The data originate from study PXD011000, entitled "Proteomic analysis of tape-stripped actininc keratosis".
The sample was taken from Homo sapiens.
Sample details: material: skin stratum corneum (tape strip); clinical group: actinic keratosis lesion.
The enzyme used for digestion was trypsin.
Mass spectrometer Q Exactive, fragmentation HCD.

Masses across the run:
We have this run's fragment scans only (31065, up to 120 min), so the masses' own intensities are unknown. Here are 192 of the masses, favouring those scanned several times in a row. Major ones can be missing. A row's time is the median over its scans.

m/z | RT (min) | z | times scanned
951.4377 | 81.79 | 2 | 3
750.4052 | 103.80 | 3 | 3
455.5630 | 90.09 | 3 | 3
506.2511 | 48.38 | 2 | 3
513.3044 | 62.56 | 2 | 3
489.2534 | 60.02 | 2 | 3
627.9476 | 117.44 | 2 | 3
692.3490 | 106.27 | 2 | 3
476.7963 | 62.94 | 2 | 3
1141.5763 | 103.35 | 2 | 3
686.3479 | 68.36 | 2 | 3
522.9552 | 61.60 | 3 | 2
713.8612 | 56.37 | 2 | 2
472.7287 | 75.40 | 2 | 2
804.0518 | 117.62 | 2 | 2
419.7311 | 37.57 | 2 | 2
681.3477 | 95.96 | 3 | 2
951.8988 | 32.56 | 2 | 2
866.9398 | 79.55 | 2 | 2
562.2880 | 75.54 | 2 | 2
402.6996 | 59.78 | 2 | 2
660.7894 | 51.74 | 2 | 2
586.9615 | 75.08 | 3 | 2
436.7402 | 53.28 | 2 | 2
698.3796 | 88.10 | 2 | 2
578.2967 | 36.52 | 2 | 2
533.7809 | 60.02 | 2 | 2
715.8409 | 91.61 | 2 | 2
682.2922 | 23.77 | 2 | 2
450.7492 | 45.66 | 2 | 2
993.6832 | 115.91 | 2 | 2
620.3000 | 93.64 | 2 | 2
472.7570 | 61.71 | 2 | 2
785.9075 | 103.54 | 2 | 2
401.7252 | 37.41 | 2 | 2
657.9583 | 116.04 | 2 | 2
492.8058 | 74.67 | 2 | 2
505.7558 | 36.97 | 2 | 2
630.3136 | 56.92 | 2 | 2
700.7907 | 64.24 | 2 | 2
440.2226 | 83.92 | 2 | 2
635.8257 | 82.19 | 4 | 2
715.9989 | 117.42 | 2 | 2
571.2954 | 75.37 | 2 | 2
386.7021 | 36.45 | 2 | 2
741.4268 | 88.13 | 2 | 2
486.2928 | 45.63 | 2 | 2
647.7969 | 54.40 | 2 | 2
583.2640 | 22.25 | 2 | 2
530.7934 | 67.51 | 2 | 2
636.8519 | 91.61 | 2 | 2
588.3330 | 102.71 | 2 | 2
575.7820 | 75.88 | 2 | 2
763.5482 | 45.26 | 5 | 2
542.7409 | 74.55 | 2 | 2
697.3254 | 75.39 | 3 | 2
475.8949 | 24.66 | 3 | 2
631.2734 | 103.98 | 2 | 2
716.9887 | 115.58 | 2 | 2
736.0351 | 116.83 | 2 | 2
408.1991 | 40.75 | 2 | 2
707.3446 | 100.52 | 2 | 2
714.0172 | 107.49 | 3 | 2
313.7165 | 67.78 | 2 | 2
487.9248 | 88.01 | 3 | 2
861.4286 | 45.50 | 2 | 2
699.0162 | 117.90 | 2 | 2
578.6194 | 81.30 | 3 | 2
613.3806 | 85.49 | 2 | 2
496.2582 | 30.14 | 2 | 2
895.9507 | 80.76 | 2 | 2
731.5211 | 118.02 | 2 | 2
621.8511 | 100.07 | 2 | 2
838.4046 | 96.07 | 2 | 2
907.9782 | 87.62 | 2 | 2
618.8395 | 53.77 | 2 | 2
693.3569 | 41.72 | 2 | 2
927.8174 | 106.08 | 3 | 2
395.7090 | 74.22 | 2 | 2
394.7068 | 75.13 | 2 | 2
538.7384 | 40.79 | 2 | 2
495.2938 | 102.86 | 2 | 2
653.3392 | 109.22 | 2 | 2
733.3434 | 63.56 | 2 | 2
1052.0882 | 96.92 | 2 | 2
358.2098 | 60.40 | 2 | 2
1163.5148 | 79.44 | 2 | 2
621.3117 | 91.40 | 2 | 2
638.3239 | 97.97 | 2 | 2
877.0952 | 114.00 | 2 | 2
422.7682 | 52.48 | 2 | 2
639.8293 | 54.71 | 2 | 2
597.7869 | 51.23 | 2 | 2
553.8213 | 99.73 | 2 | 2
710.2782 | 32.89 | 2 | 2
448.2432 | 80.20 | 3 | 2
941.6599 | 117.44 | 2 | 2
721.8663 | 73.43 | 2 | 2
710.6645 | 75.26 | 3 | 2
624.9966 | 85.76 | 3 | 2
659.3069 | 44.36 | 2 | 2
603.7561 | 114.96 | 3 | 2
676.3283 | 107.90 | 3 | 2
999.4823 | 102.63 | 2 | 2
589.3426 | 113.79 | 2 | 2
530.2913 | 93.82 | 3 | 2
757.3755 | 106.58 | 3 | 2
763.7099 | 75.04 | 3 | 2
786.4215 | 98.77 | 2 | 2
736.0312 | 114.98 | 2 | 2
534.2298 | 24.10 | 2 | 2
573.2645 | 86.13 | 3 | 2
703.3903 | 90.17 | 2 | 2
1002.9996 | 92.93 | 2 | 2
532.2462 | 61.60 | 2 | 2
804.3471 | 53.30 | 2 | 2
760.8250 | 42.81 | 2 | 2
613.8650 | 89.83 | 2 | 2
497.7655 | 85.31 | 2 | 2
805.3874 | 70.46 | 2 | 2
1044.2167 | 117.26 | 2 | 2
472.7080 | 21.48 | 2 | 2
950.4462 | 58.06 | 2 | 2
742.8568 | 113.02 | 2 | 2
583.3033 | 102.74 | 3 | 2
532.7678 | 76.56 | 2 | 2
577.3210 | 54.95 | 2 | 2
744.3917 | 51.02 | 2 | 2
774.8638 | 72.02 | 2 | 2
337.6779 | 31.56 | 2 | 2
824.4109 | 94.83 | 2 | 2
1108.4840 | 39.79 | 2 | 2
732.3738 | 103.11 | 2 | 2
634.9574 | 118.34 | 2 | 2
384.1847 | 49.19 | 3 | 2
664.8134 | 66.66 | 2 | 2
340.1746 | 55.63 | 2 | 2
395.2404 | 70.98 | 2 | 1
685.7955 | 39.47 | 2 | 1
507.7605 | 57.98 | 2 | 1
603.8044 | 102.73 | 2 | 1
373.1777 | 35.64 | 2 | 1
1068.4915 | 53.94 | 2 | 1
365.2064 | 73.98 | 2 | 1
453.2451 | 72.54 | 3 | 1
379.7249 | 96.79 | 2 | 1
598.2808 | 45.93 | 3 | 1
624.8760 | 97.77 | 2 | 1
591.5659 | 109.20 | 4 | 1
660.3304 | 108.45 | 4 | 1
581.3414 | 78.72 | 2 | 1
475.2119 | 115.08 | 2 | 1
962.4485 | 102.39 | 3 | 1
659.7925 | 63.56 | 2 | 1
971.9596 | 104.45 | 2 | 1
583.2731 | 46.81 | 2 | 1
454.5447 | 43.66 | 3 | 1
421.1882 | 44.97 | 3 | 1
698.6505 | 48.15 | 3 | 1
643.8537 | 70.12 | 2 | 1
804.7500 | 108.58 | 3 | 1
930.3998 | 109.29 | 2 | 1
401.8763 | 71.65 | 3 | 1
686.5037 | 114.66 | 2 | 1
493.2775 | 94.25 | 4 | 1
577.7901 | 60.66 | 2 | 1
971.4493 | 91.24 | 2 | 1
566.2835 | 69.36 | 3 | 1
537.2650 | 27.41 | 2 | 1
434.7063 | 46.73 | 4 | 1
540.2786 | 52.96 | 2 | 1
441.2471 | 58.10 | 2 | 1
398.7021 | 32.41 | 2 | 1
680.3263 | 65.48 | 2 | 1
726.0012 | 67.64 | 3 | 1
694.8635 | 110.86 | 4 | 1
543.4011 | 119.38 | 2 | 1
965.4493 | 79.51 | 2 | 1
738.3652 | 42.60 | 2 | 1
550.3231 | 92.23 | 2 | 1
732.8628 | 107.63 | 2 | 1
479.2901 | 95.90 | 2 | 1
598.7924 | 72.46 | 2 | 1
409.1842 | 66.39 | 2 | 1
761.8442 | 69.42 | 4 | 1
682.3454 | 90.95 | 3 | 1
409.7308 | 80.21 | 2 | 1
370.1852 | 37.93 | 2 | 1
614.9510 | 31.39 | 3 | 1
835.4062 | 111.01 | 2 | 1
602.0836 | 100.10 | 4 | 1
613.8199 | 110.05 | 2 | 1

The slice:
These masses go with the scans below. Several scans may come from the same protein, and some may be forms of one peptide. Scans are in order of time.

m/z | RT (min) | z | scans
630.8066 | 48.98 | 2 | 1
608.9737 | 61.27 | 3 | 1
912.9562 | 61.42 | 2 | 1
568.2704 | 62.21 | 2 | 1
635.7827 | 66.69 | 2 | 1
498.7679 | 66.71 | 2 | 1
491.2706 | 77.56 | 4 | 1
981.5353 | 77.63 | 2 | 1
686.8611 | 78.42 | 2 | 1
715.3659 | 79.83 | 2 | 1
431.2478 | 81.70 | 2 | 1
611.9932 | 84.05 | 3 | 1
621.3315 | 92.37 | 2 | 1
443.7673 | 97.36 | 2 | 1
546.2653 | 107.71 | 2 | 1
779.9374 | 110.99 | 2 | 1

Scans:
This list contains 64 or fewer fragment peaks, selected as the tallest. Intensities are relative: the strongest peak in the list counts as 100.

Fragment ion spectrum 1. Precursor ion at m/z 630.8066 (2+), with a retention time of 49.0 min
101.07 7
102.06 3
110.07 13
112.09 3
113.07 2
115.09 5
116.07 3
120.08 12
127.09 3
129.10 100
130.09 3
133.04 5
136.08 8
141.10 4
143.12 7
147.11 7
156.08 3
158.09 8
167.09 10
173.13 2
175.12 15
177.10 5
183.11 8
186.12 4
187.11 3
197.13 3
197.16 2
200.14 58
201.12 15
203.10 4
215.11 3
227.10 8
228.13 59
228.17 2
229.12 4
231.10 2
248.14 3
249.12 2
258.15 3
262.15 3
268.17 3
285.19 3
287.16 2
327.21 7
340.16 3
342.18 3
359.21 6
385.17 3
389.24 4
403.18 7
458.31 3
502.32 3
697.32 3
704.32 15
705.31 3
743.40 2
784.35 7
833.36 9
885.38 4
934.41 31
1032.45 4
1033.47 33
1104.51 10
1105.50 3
Putative peptide: (+57.02)-VAVTEGC(+57.02)QPSR, probability 85%
Marked peaks:
- y1, 175.12
- y2, 262.15
- y3, 359.21
- y6, 704.32
- y7, 833.36
- y8, 934.41
- y9, 1033.47
- y10, 1104.51
- b2, 228.13
- b3, 327.21
- y1-17, 158.09
- y3-17, 342.18
- b8-17, 885.38
- a1, 129.10
- a2, 200.14
- internal VT-28, 173.13
- internal VT-18, 183.11
- internal VT, 201.12
- internal TE-28, 203.10
- internal TE, 231.10
- immonium Q, 101.07
- immonium E, 102.06
- immonium R-17, 112.09
- immonium C(cam), 133.04

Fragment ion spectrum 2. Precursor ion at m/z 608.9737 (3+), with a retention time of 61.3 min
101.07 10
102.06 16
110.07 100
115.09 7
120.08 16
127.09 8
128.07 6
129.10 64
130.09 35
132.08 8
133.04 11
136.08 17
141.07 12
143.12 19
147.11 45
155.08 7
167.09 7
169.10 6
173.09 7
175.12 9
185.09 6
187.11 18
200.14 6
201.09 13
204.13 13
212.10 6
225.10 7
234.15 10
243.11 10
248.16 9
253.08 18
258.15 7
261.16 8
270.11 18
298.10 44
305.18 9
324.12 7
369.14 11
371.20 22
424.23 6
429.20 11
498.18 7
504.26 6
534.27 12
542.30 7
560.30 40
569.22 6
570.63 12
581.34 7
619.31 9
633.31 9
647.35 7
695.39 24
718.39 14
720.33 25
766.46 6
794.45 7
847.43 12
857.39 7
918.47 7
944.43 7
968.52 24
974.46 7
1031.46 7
Putative peptide: DVRPINVSSHC(+57.02)PSAGTK, probability 99%
Marked peaks:
- y1, 147.11
- y2, 248.16
- y3, 305.18
- y6, 560.30
- y7, 720.33
- y8, 857.39
- y8(2+), 429.20
- y9, 944.43
- y10, 1031.46
- y16(3+), 570.63
- b3, 371.20
- b5, 581.34
- b6, 695.39
- b7, 794.45
- b9, 968.52
- b11(2+), 633.31
- y1-18, 129.10
- y1-17, 130.09
- y6-18, 542.30
- a2, 187.11
- a7, 766.46
- internal PS, 185.09
- internal SH, 225.10
- immonium H, 110.07
- immonium C(cam), 133.04

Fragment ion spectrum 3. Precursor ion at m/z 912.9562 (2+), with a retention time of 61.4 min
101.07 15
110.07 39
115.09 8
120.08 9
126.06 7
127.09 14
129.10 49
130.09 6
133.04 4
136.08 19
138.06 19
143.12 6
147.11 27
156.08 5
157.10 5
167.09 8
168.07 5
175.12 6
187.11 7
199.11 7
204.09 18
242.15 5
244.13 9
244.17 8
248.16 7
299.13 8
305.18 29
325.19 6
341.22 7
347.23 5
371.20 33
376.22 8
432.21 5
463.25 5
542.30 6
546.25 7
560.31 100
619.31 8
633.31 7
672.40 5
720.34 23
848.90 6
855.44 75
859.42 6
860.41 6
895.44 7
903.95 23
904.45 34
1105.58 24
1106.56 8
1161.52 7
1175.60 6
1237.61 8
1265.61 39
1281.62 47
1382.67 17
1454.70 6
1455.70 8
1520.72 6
Same neutral mass as scan 2, in a different charge state and at about the same time. The peaks in common include that scan's b3, b11(2+), y1, y2, y3, y6 and y7.
Putative peptide: DVRPINVSSHC(+57.02)PSAGTK, probability 99%
Marked peaks:
- y1, 147.11
- y2, 248.16
- y3, 305.18
- y4, 376.22
- y5, 463.25
- y6, 560.31
- y7, 720.34
- y14, 1454.70
- y16(2+), 855.44
- b3, 371.20
- b10, 1105.58
- b11, 1265.61
- b11(2+), 633.31
- b14, 1520.72
- y1-18, 129.10
- y1-17, 130.09
- y6-18, 542.30
- a2, 187.11
- a11, 1237.61
- parent-18(2+), 903.95
- parent-17(2+), 904.45
- internal PIN, 325.19
- immonium H, 110.07
- immonium C(cam), 133.04
- y14 13C, 1455.70

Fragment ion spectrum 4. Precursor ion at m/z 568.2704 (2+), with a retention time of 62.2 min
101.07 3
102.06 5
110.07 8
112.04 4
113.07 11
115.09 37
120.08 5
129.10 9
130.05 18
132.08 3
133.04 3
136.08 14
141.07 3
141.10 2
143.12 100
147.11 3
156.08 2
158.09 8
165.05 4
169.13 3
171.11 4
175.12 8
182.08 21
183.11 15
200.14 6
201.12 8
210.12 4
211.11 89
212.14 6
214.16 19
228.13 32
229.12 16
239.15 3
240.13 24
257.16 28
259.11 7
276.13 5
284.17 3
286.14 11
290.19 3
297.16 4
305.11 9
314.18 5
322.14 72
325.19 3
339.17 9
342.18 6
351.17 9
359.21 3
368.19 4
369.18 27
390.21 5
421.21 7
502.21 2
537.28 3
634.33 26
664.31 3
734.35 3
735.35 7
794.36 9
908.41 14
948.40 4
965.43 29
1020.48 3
Putative peptide: (+57.02)-IGNC(+57.02)PFSQR, probability 85%
Marked peaks:
- y1, 175.12
- y3, 390.21
- y4, 537.28
- y5, 634.33
- y6, 794.36
- y7, 908.41
- y8, 965.43
- b1, 171.11
- b2, 228.13
- b3, 342.18
- b4, 502.21
- y1-17, 158.09
- y8-17, 948.40
- b2-18, 210.12
- a1, 143.12
- a2, 200.14
- a3, 314.18
- immonium Q, 101.07
- immonium F, 120.08
- immonium C(cam), 133.04

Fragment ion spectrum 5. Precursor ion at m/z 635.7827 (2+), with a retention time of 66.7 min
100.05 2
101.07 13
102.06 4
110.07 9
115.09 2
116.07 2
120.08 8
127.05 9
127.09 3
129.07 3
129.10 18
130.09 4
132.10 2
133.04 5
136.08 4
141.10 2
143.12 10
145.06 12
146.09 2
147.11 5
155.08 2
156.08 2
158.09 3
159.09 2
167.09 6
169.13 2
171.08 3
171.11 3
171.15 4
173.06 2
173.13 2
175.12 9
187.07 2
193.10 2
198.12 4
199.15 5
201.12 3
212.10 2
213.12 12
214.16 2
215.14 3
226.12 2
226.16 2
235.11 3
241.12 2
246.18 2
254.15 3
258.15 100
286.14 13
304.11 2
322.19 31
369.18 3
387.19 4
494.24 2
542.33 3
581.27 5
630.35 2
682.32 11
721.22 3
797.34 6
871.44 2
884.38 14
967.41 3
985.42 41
Putative peptide: (+57.02)-DITSDTSGDFR, probability 80%; else D(+57.02)ITSDTSGDFR, probability 10%
Marked peaks under the best match:
- y1, 175.12
- y2, 322.19
- y4, 494.24
- y5, 581.27
- y6, 682.32
- y7, 797.34
- y8, 884.38
- y9, 985.42
- b1, 173.06
- b2, 286.14
- b3, 387.19
- y1-17, 158.09
- y9-18, 967.41
- b3-18, 369.18
- a1, 145.06
- a2, 258.15
- internal IT, 215.14
- internal TSD, 304.11
- immonium F, 120.08

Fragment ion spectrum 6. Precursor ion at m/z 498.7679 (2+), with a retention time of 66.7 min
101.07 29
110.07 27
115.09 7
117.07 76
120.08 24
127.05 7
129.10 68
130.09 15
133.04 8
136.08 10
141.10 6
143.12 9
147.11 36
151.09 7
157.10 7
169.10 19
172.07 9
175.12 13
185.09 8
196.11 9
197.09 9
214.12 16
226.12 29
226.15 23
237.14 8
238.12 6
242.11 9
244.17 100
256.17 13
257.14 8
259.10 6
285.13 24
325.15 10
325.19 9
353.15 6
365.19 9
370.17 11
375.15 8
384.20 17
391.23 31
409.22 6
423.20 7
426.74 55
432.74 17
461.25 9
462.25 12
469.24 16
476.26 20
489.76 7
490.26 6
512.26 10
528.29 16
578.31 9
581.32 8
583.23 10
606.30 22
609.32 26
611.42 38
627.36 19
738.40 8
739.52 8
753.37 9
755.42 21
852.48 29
Putative peptide: (+57.02)-SPQVHFPK, probability 85%
Marked peaks:
- y1, 147.11
- y2, 244.17
- y3, 391.23
- y4, 528.29
- y5, 627.36
- y6, 755.42
- y7, 852.48
- y7(2+), 426.74
- b2, 242.11
- b3, 370.17
- b4, 469.24
- b5, 606.30
- b6, 753.37
- y1-18, 129.10
- y1-17, 130.09
- y2-18, 226.15
- y6-17, 738.40
- b3-17, 353.15
- a1, 117.07
- a2, 214.12
- a5, 578.31
- parent-18(2+), 489.76
- parent-17(2+), 490.26
- internal PQ, 226.12
- internal VH, 237.14
- internal HF-28, 257.14
- internal HF, 285.13
- internal PQV, 325.19
- internal QVH, 365.19
- internal VHF, 384.20
- internal PQVH, 462.25
- internal QVHF, 512.26
- internal PQVHF, 609.32
- immonium Q, 101.07
- immonium H, 110.07
- immonium F, 120.08

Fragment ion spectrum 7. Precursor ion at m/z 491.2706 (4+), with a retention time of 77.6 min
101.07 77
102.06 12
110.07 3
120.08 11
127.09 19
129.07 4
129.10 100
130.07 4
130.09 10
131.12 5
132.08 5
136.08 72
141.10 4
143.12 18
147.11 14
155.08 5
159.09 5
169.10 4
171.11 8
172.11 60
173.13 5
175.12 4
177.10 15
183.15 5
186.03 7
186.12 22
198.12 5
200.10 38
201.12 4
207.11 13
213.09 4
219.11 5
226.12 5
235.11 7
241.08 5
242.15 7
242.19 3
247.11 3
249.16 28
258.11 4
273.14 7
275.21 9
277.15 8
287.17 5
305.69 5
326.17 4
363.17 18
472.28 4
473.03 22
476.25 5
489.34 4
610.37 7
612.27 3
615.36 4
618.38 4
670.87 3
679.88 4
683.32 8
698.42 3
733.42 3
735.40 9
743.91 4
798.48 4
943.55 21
Putative peptide: (+57.02)-AAYLQETGKPLDETLKK, probability 85%
Marked peaks:
- y1, 147.11
- y2, 275.21
- y4, 489.34
- y5, 618.38
- y6, 733.42
- y8, 943.55
- y8(2+), 472.28
- y11(2+), 615.36
- y12(2+), 679.88
- y13(2+), 743.91
- b1, 129.07
- b2, 200.10
- b3, 363.17
- b4, 476.25
- y1-18, 129.10
- y1-17, 130.09
- y12-18(2+), 670.87
- y13-17(2+), 735.40
- a1, 101.07
- a2, 172.11
- internal GK, 186.12
- internal AY-28, 207.11
- internal AY, 235.11
- internal LQ, 242.15
- internal LK, 242.19
- internal YL-28, 249.16
- internal QE, 258.11
- internal YL, 277.15
- internal TGK, 287.17
- internal PLD, 326.17
- immonium E, 102.06
- immonium Y, 136.08

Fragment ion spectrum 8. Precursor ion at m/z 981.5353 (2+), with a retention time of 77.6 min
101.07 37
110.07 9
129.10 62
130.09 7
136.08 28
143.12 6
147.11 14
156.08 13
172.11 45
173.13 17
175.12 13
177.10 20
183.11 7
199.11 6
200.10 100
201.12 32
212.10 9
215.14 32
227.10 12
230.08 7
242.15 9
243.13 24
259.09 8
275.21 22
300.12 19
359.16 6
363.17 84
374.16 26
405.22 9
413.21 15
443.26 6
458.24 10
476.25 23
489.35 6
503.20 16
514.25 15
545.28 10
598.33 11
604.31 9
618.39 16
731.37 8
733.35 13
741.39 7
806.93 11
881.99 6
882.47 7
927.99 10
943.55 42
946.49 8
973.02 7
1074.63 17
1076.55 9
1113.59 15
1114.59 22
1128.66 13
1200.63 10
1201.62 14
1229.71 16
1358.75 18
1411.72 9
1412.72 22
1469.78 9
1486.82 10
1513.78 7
The same neutral mass as scan 7, in a different charge state and at about the same time. Recurring here: that scan's b2, b3, b4, y1, y2, y4, y5 and y8.
Putative peptide: (+57.02)-AAYLQETGKPLDETLKK, probability 70%
Marked peaks:
- y1, 147.11
- y2, 275.21
- y4, 489.35
- y5, 618.39
- y8, 943.55
- y10, 1128.66
- y11, 1229.71
- y12, 1358.75
- y13, 1486.82
- y15(2+), 881.99
- b2, 200.10
- b3, 363.17
- b4, 476.25
- b5, 604.31
- b6, 733.35
- y1-18, 129.10
- y1-17, 130.09
- y13-17, 1469.78
- b4-18, 458.24
- a1, 101.07
- a2, 172.11
- parent-17(2+), 973.02
- internal TL, 215.14
- internal LQ, 242.15
- internal QET, 359.16
- internal YLQ, 405.22
- immonium Y, 136.08

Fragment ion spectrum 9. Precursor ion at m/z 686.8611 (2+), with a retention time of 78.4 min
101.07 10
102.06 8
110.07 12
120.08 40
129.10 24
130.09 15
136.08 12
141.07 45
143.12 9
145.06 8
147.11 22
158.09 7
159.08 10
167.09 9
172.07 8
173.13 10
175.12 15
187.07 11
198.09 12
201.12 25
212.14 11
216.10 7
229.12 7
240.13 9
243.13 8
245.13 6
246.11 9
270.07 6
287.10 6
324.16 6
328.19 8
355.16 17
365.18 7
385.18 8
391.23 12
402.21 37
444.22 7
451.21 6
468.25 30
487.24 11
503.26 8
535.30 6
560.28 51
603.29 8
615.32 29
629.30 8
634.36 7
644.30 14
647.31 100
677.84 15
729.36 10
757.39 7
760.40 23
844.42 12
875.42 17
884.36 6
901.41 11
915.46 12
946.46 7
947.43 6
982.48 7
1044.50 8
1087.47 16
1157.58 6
Putative peptide: YGGPNHIVGSPFK, probability 85%
Marked peaks:
- y1, 147.11
- y3, 391.23
- y6, 634.36
- b10, 982.48
- y1-18, 129.10
- y1-17, 130.09
- parent-18(2+), 677.84
- immonium H, 110.07
- immonium F, 120.08
- immonium Y, 136.08

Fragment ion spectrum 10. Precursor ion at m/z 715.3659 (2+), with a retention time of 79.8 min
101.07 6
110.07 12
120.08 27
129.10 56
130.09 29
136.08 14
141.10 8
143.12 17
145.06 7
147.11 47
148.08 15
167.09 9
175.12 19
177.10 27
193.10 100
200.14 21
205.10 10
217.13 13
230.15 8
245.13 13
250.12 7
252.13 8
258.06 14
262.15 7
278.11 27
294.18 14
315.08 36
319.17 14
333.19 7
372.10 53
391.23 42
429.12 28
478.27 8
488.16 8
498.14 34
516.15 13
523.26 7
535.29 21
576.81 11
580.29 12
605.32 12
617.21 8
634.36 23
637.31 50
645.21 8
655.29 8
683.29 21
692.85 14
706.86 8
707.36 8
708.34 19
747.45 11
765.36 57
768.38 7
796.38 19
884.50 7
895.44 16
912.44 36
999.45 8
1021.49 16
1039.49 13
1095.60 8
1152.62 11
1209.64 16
Relative to scan 9, the neutral mass is about 57.01 Da heavier. Recurring here: that scan's y1, y3 and y6. Shifted by that mass: that scan's b10 to 1039.49.
Putative peptide: (+57.02)-YGGPNHIVGSPFK, probability 85%
Marked peaks:
- y1, 147.11
- y2, 294.18
- y3, 391.23
- y4, 478.27
- y5, 535.29
- y6, 634.36
- y7, 747.45
- y8, 884.50
- y10, 1095.60
- y11, 1152.62
- y11(2+), 576.81
- y12, 1209.64
- y12(2+), 605.32
- b2, 278.11
- b6, 683.29
- b7, 796.38
- b8, 895.44
- b10, 1039.49
- y1-18, 129.10
- y1-17, 130.09
- b10-18, 1021.49
- a1, 193.10
- a2, 250.12
- a7, 768.38
- internal GS, 145.06
- internal PF-28, 217.13
- internal PF, 245.13
- immonium H, 110.07
- immonium F, 120.08
- immonium Y, 136.08

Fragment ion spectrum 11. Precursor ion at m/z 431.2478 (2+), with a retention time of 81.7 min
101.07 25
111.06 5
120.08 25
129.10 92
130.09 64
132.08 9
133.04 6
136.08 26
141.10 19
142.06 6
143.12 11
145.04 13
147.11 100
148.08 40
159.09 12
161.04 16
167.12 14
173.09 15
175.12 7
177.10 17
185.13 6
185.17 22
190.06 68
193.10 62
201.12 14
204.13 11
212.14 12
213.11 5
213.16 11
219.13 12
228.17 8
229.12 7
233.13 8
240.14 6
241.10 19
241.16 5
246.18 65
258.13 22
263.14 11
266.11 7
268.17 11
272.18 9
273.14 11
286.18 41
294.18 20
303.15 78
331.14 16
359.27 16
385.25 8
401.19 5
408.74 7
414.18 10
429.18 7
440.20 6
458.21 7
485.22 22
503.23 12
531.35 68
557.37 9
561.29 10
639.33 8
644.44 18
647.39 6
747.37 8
Putative peptide: (+57.02)-C(+57.02)LTAIVK, probability 75%
Marked peaks:
- y1, 147.11
- y2, 246.18
- y3, 359.27
- y5, 531.35
- y6, 644.44
- b2, 331.14
- b4, 503.23
- y1-18, 129.10
- y1-17, 130.09
- y2-18, 228.17
- b3-18, 414.18
- b4-18, 485.22
- a1, 190.06
- a2, 303.15
- internal TA, 173.09
- internal AI, 185.13
- internal IV-28, 185.17
- internal IV, 213.16
- internal LTA-18, 268.17
- internal LTA, 286.18
- internal TAIV, 385.25
- immonium C(cam), 133.04

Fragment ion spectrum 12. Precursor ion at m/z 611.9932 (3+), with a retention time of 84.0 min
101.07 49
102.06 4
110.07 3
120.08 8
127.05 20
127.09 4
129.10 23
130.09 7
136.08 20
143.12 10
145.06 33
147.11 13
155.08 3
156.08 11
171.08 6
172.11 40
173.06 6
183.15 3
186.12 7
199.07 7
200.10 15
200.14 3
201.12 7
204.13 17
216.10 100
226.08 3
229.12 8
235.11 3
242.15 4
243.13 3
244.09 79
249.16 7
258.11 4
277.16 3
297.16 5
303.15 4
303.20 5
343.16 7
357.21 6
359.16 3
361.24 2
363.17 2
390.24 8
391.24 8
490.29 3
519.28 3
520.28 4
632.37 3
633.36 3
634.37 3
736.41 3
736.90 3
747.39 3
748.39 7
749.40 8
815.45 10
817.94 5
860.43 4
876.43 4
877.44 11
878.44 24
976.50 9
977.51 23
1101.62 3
Putative peptide: (+57.02)-AAYLQETGKPLDETLK, probability 35%
Marked peaks:
- y1, 147.11
- y3, 361.24
- y4, 490.29
- y7, 815.45
- y10, 1101.62
- y13(2+), 736.41
- y14(2+), 817.94
- b2, 200.10
- b3, 363.17
- y1-18, 129.10
- y1-17, 130.09
- a1, 101.07
- a2, 172.11
- immonium E, 102.06
- immonium Y, 136.08

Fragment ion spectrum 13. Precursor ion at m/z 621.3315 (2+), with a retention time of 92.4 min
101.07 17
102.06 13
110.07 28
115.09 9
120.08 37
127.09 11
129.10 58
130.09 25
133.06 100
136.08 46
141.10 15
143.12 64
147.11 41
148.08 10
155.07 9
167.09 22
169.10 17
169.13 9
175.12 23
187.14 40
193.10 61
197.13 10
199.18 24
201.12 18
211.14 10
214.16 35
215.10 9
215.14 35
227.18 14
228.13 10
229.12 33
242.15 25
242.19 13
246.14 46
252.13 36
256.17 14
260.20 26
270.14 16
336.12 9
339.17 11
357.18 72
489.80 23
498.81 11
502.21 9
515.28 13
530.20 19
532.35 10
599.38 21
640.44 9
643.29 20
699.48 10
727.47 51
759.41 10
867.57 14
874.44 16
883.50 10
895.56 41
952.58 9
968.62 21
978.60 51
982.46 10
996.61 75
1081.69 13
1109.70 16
Putative peptide: (+57.02)-YDGHLPIEIK, probability 55%; else YDGH(+57.02)LPIEIK, probability 15%
Marked peaks under the best match:
- y1, 147.11
- y2, 260.20
- y5, 599.38
- b2, 336.12
- b4, 530.20
- b5, 643.29
- b8, 982.46
- y1-18, 129.10
- y1-17, 130.09
- y2-18, 242.19
- a1, 193.10
- a4, 502.21
- immonium E, 102.06
- immonium H, 110.07
- immonium Y, 136.08

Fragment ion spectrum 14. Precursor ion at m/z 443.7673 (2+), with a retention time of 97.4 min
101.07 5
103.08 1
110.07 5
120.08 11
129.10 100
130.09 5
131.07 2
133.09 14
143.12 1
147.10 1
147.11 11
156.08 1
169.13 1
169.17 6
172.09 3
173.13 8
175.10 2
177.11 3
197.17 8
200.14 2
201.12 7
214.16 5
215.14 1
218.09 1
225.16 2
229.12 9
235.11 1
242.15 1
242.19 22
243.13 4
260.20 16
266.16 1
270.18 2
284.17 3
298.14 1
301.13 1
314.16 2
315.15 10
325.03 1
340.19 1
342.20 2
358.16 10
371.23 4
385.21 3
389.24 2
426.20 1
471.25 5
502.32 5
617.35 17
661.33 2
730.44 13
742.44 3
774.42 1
Putative peptide: (+57.02)-VLDLELK, probability 90%
Marked peaks:
- y1, 147.11
- y2, 260.20
- y3, 389.24
- y4, 502.32
- y5, 617.35
- y6, 730.44
- b2, 270.18
- b3, 385.21
- y1-17, 130.09
- y3-18, 371.23
- a1, 129.10
- a2, 242.19
- internal LD-28, 201.12
- internal LE-28, 215.14
- internal LD, 229.12
- internal LE, 243.13
- internal LDL, 342.20
- internal DLE, 358.16
- internal LDLE, 471.25

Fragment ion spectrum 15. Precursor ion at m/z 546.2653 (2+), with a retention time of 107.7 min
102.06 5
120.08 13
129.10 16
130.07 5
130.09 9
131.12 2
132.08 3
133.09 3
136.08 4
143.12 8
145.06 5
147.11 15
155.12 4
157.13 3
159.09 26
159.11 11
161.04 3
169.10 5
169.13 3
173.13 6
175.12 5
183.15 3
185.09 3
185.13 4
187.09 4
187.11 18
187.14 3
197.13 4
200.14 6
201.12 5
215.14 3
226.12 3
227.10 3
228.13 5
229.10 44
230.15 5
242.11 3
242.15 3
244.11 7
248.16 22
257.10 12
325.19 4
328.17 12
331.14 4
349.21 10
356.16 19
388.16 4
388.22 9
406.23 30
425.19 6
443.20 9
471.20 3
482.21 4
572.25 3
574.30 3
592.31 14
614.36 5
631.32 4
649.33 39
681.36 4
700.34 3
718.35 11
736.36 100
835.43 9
Putative peptide: C(+39.99)LVSGWGTTK, probability 75%
Marked peaks:
- y1, 147.11
- y2, 248.16
- y3, 349.21
- y4, 406.23
- y5, 592.31
- y6, 649.33
- y7, 736.36
- y8, 835.43
- b2, 257.10
- b3, 356.16
- b4, 443.20
- y1-18, 129.10
- y1-17, 130.09
- y2-18, 230.15
- y4-18, 388.22
- y5-18, 574.30
- y6-18, 631.32
- y7-18, 718.35
- b4-18, 425.19
- b5-18, 482.21
- a2, 229.10
- a3, 328.17
- internal SG, 145.06
- internal VS-28, 159.11
- internal VS-18, 169.10
- internal VS, 187.11
- internal GW, 244.11
- internal SGW, 331.14
- internal SGWG, 388.16
- immonium W, 159.09

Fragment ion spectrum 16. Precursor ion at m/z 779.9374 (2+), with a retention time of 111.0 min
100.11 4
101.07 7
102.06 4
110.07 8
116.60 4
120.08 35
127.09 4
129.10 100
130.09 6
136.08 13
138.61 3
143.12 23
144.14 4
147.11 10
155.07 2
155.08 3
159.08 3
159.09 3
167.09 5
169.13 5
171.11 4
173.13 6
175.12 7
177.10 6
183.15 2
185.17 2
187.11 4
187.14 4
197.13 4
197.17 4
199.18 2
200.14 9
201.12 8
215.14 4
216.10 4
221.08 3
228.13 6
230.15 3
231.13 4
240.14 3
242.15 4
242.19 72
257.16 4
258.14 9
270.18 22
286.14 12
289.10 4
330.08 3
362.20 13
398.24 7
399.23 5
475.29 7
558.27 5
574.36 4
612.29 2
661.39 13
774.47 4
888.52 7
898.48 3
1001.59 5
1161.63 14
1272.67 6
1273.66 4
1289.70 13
Putative peptide: (+57.02)-VLQC(+57.02)LNISVLSQK, probability 70%
Marked peaks:
- y1, 147.11
- y3, 362.20
- y4, 475.29
- y5, 574.36
- y6, 661.39
- y7, 774.47
- y8, 888.52
- y9, 1001.59
- y10, 1161.63
- y11, 1289.70
- b2, 270.18
- b3, 398.24
- b4, 558.27
- b7, 898.48
- y1-17, 130.09
- y2-18, 257.16
- y2-17, 258.14
- y11-17, 1272.67
- a1, 129.10
- a2, 242.19
- internal IS-28, 173.13
- internal SV, 187.11
- internal LN-28, 200.14
- internal IS, 201.12
- internal SQ, 216.10
- internal LN, 228.13
- internal LQ, 242.15
- internal QC(+57.02), 289.10
- immonium Q, 101.07

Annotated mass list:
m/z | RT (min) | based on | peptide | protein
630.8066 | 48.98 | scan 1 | (+57.02)-VAVTEGC(+57.02)QPSR | FLNB
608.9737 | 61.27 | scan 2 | DVRPINVSSHC(+57.02)PSAGTK | KLK5
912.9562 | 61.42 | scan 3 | DVRPINVSSHC(+57.02)PSAGTK | KLK5
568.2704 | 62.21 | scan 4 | (+57.02)-IGNC(+57.02)PFSQR | CLIC1 (or a close relative)
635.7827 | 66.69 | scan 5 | (+57.02)-DITSDTSGDFR (site uncertain) | ANXA1
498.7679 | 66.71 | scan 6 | (+57.02)-SPQVHFPK | KLK5
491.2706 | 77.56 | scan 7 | (+57.02)-AAYLQETGKPLDETLKK | ANXA1
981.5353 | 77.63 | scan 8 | (+57.02)-AAYLQETGKPLDETLKK (uncertain) | ANXA1, if the peptide is right
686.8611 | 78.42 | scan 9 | YGGPNHIVGSPFK | FLNB
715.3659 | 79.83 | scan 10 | (+57.02)-YGGPNHIVGSPFK | FLNB
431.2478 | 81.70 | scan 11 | (+57.02)-C(+57.02)LTAIVK (uncertain) | ANXA1, if the peptide is right
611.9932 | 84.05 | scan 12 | (+57.02)-AAYLQETGKPLDETLK (only a guess) | ANXA1, if the peptide is right
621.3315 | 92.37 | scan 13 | (+57.02)-YDGHLPIEIK (uncertain) | NAMPT, if the peptide is right
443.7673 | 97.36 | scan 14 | (+57.02)-VLDLELK | ANXA1
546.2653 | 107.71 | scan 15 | C(+39.99)LVSGWGTTK (uncertain) | KLK5, if the peptide is right
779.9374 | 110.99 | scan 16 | (+57.02)-VLQC(+57.02)LNISVLSQK (uncertain) | KLK5, if the peptide is right

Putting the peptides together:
- Scans 1, 9 and 10: 2 peptides of Filamin-B (FLNB, O75369). These scans cover residues 1320-1330 and 2456-2468 of its 2602 residues.
- Scans 2, 3 and 6: 2 peptides of Kallikrein-5 (KLK5, Q9Y337). These scans cover residues 168-184 and 195-202 of its 293 residues. Scans 15 and 16 may belong here too.
- Scans 5, 7 and 14: 3 peptides of Annexin A1 (ANXA1, P04083). These scans cover residues 82-98, 167-177 and 251-257 of its 346 residues. Scans 8, 11 and 12 may belong here too.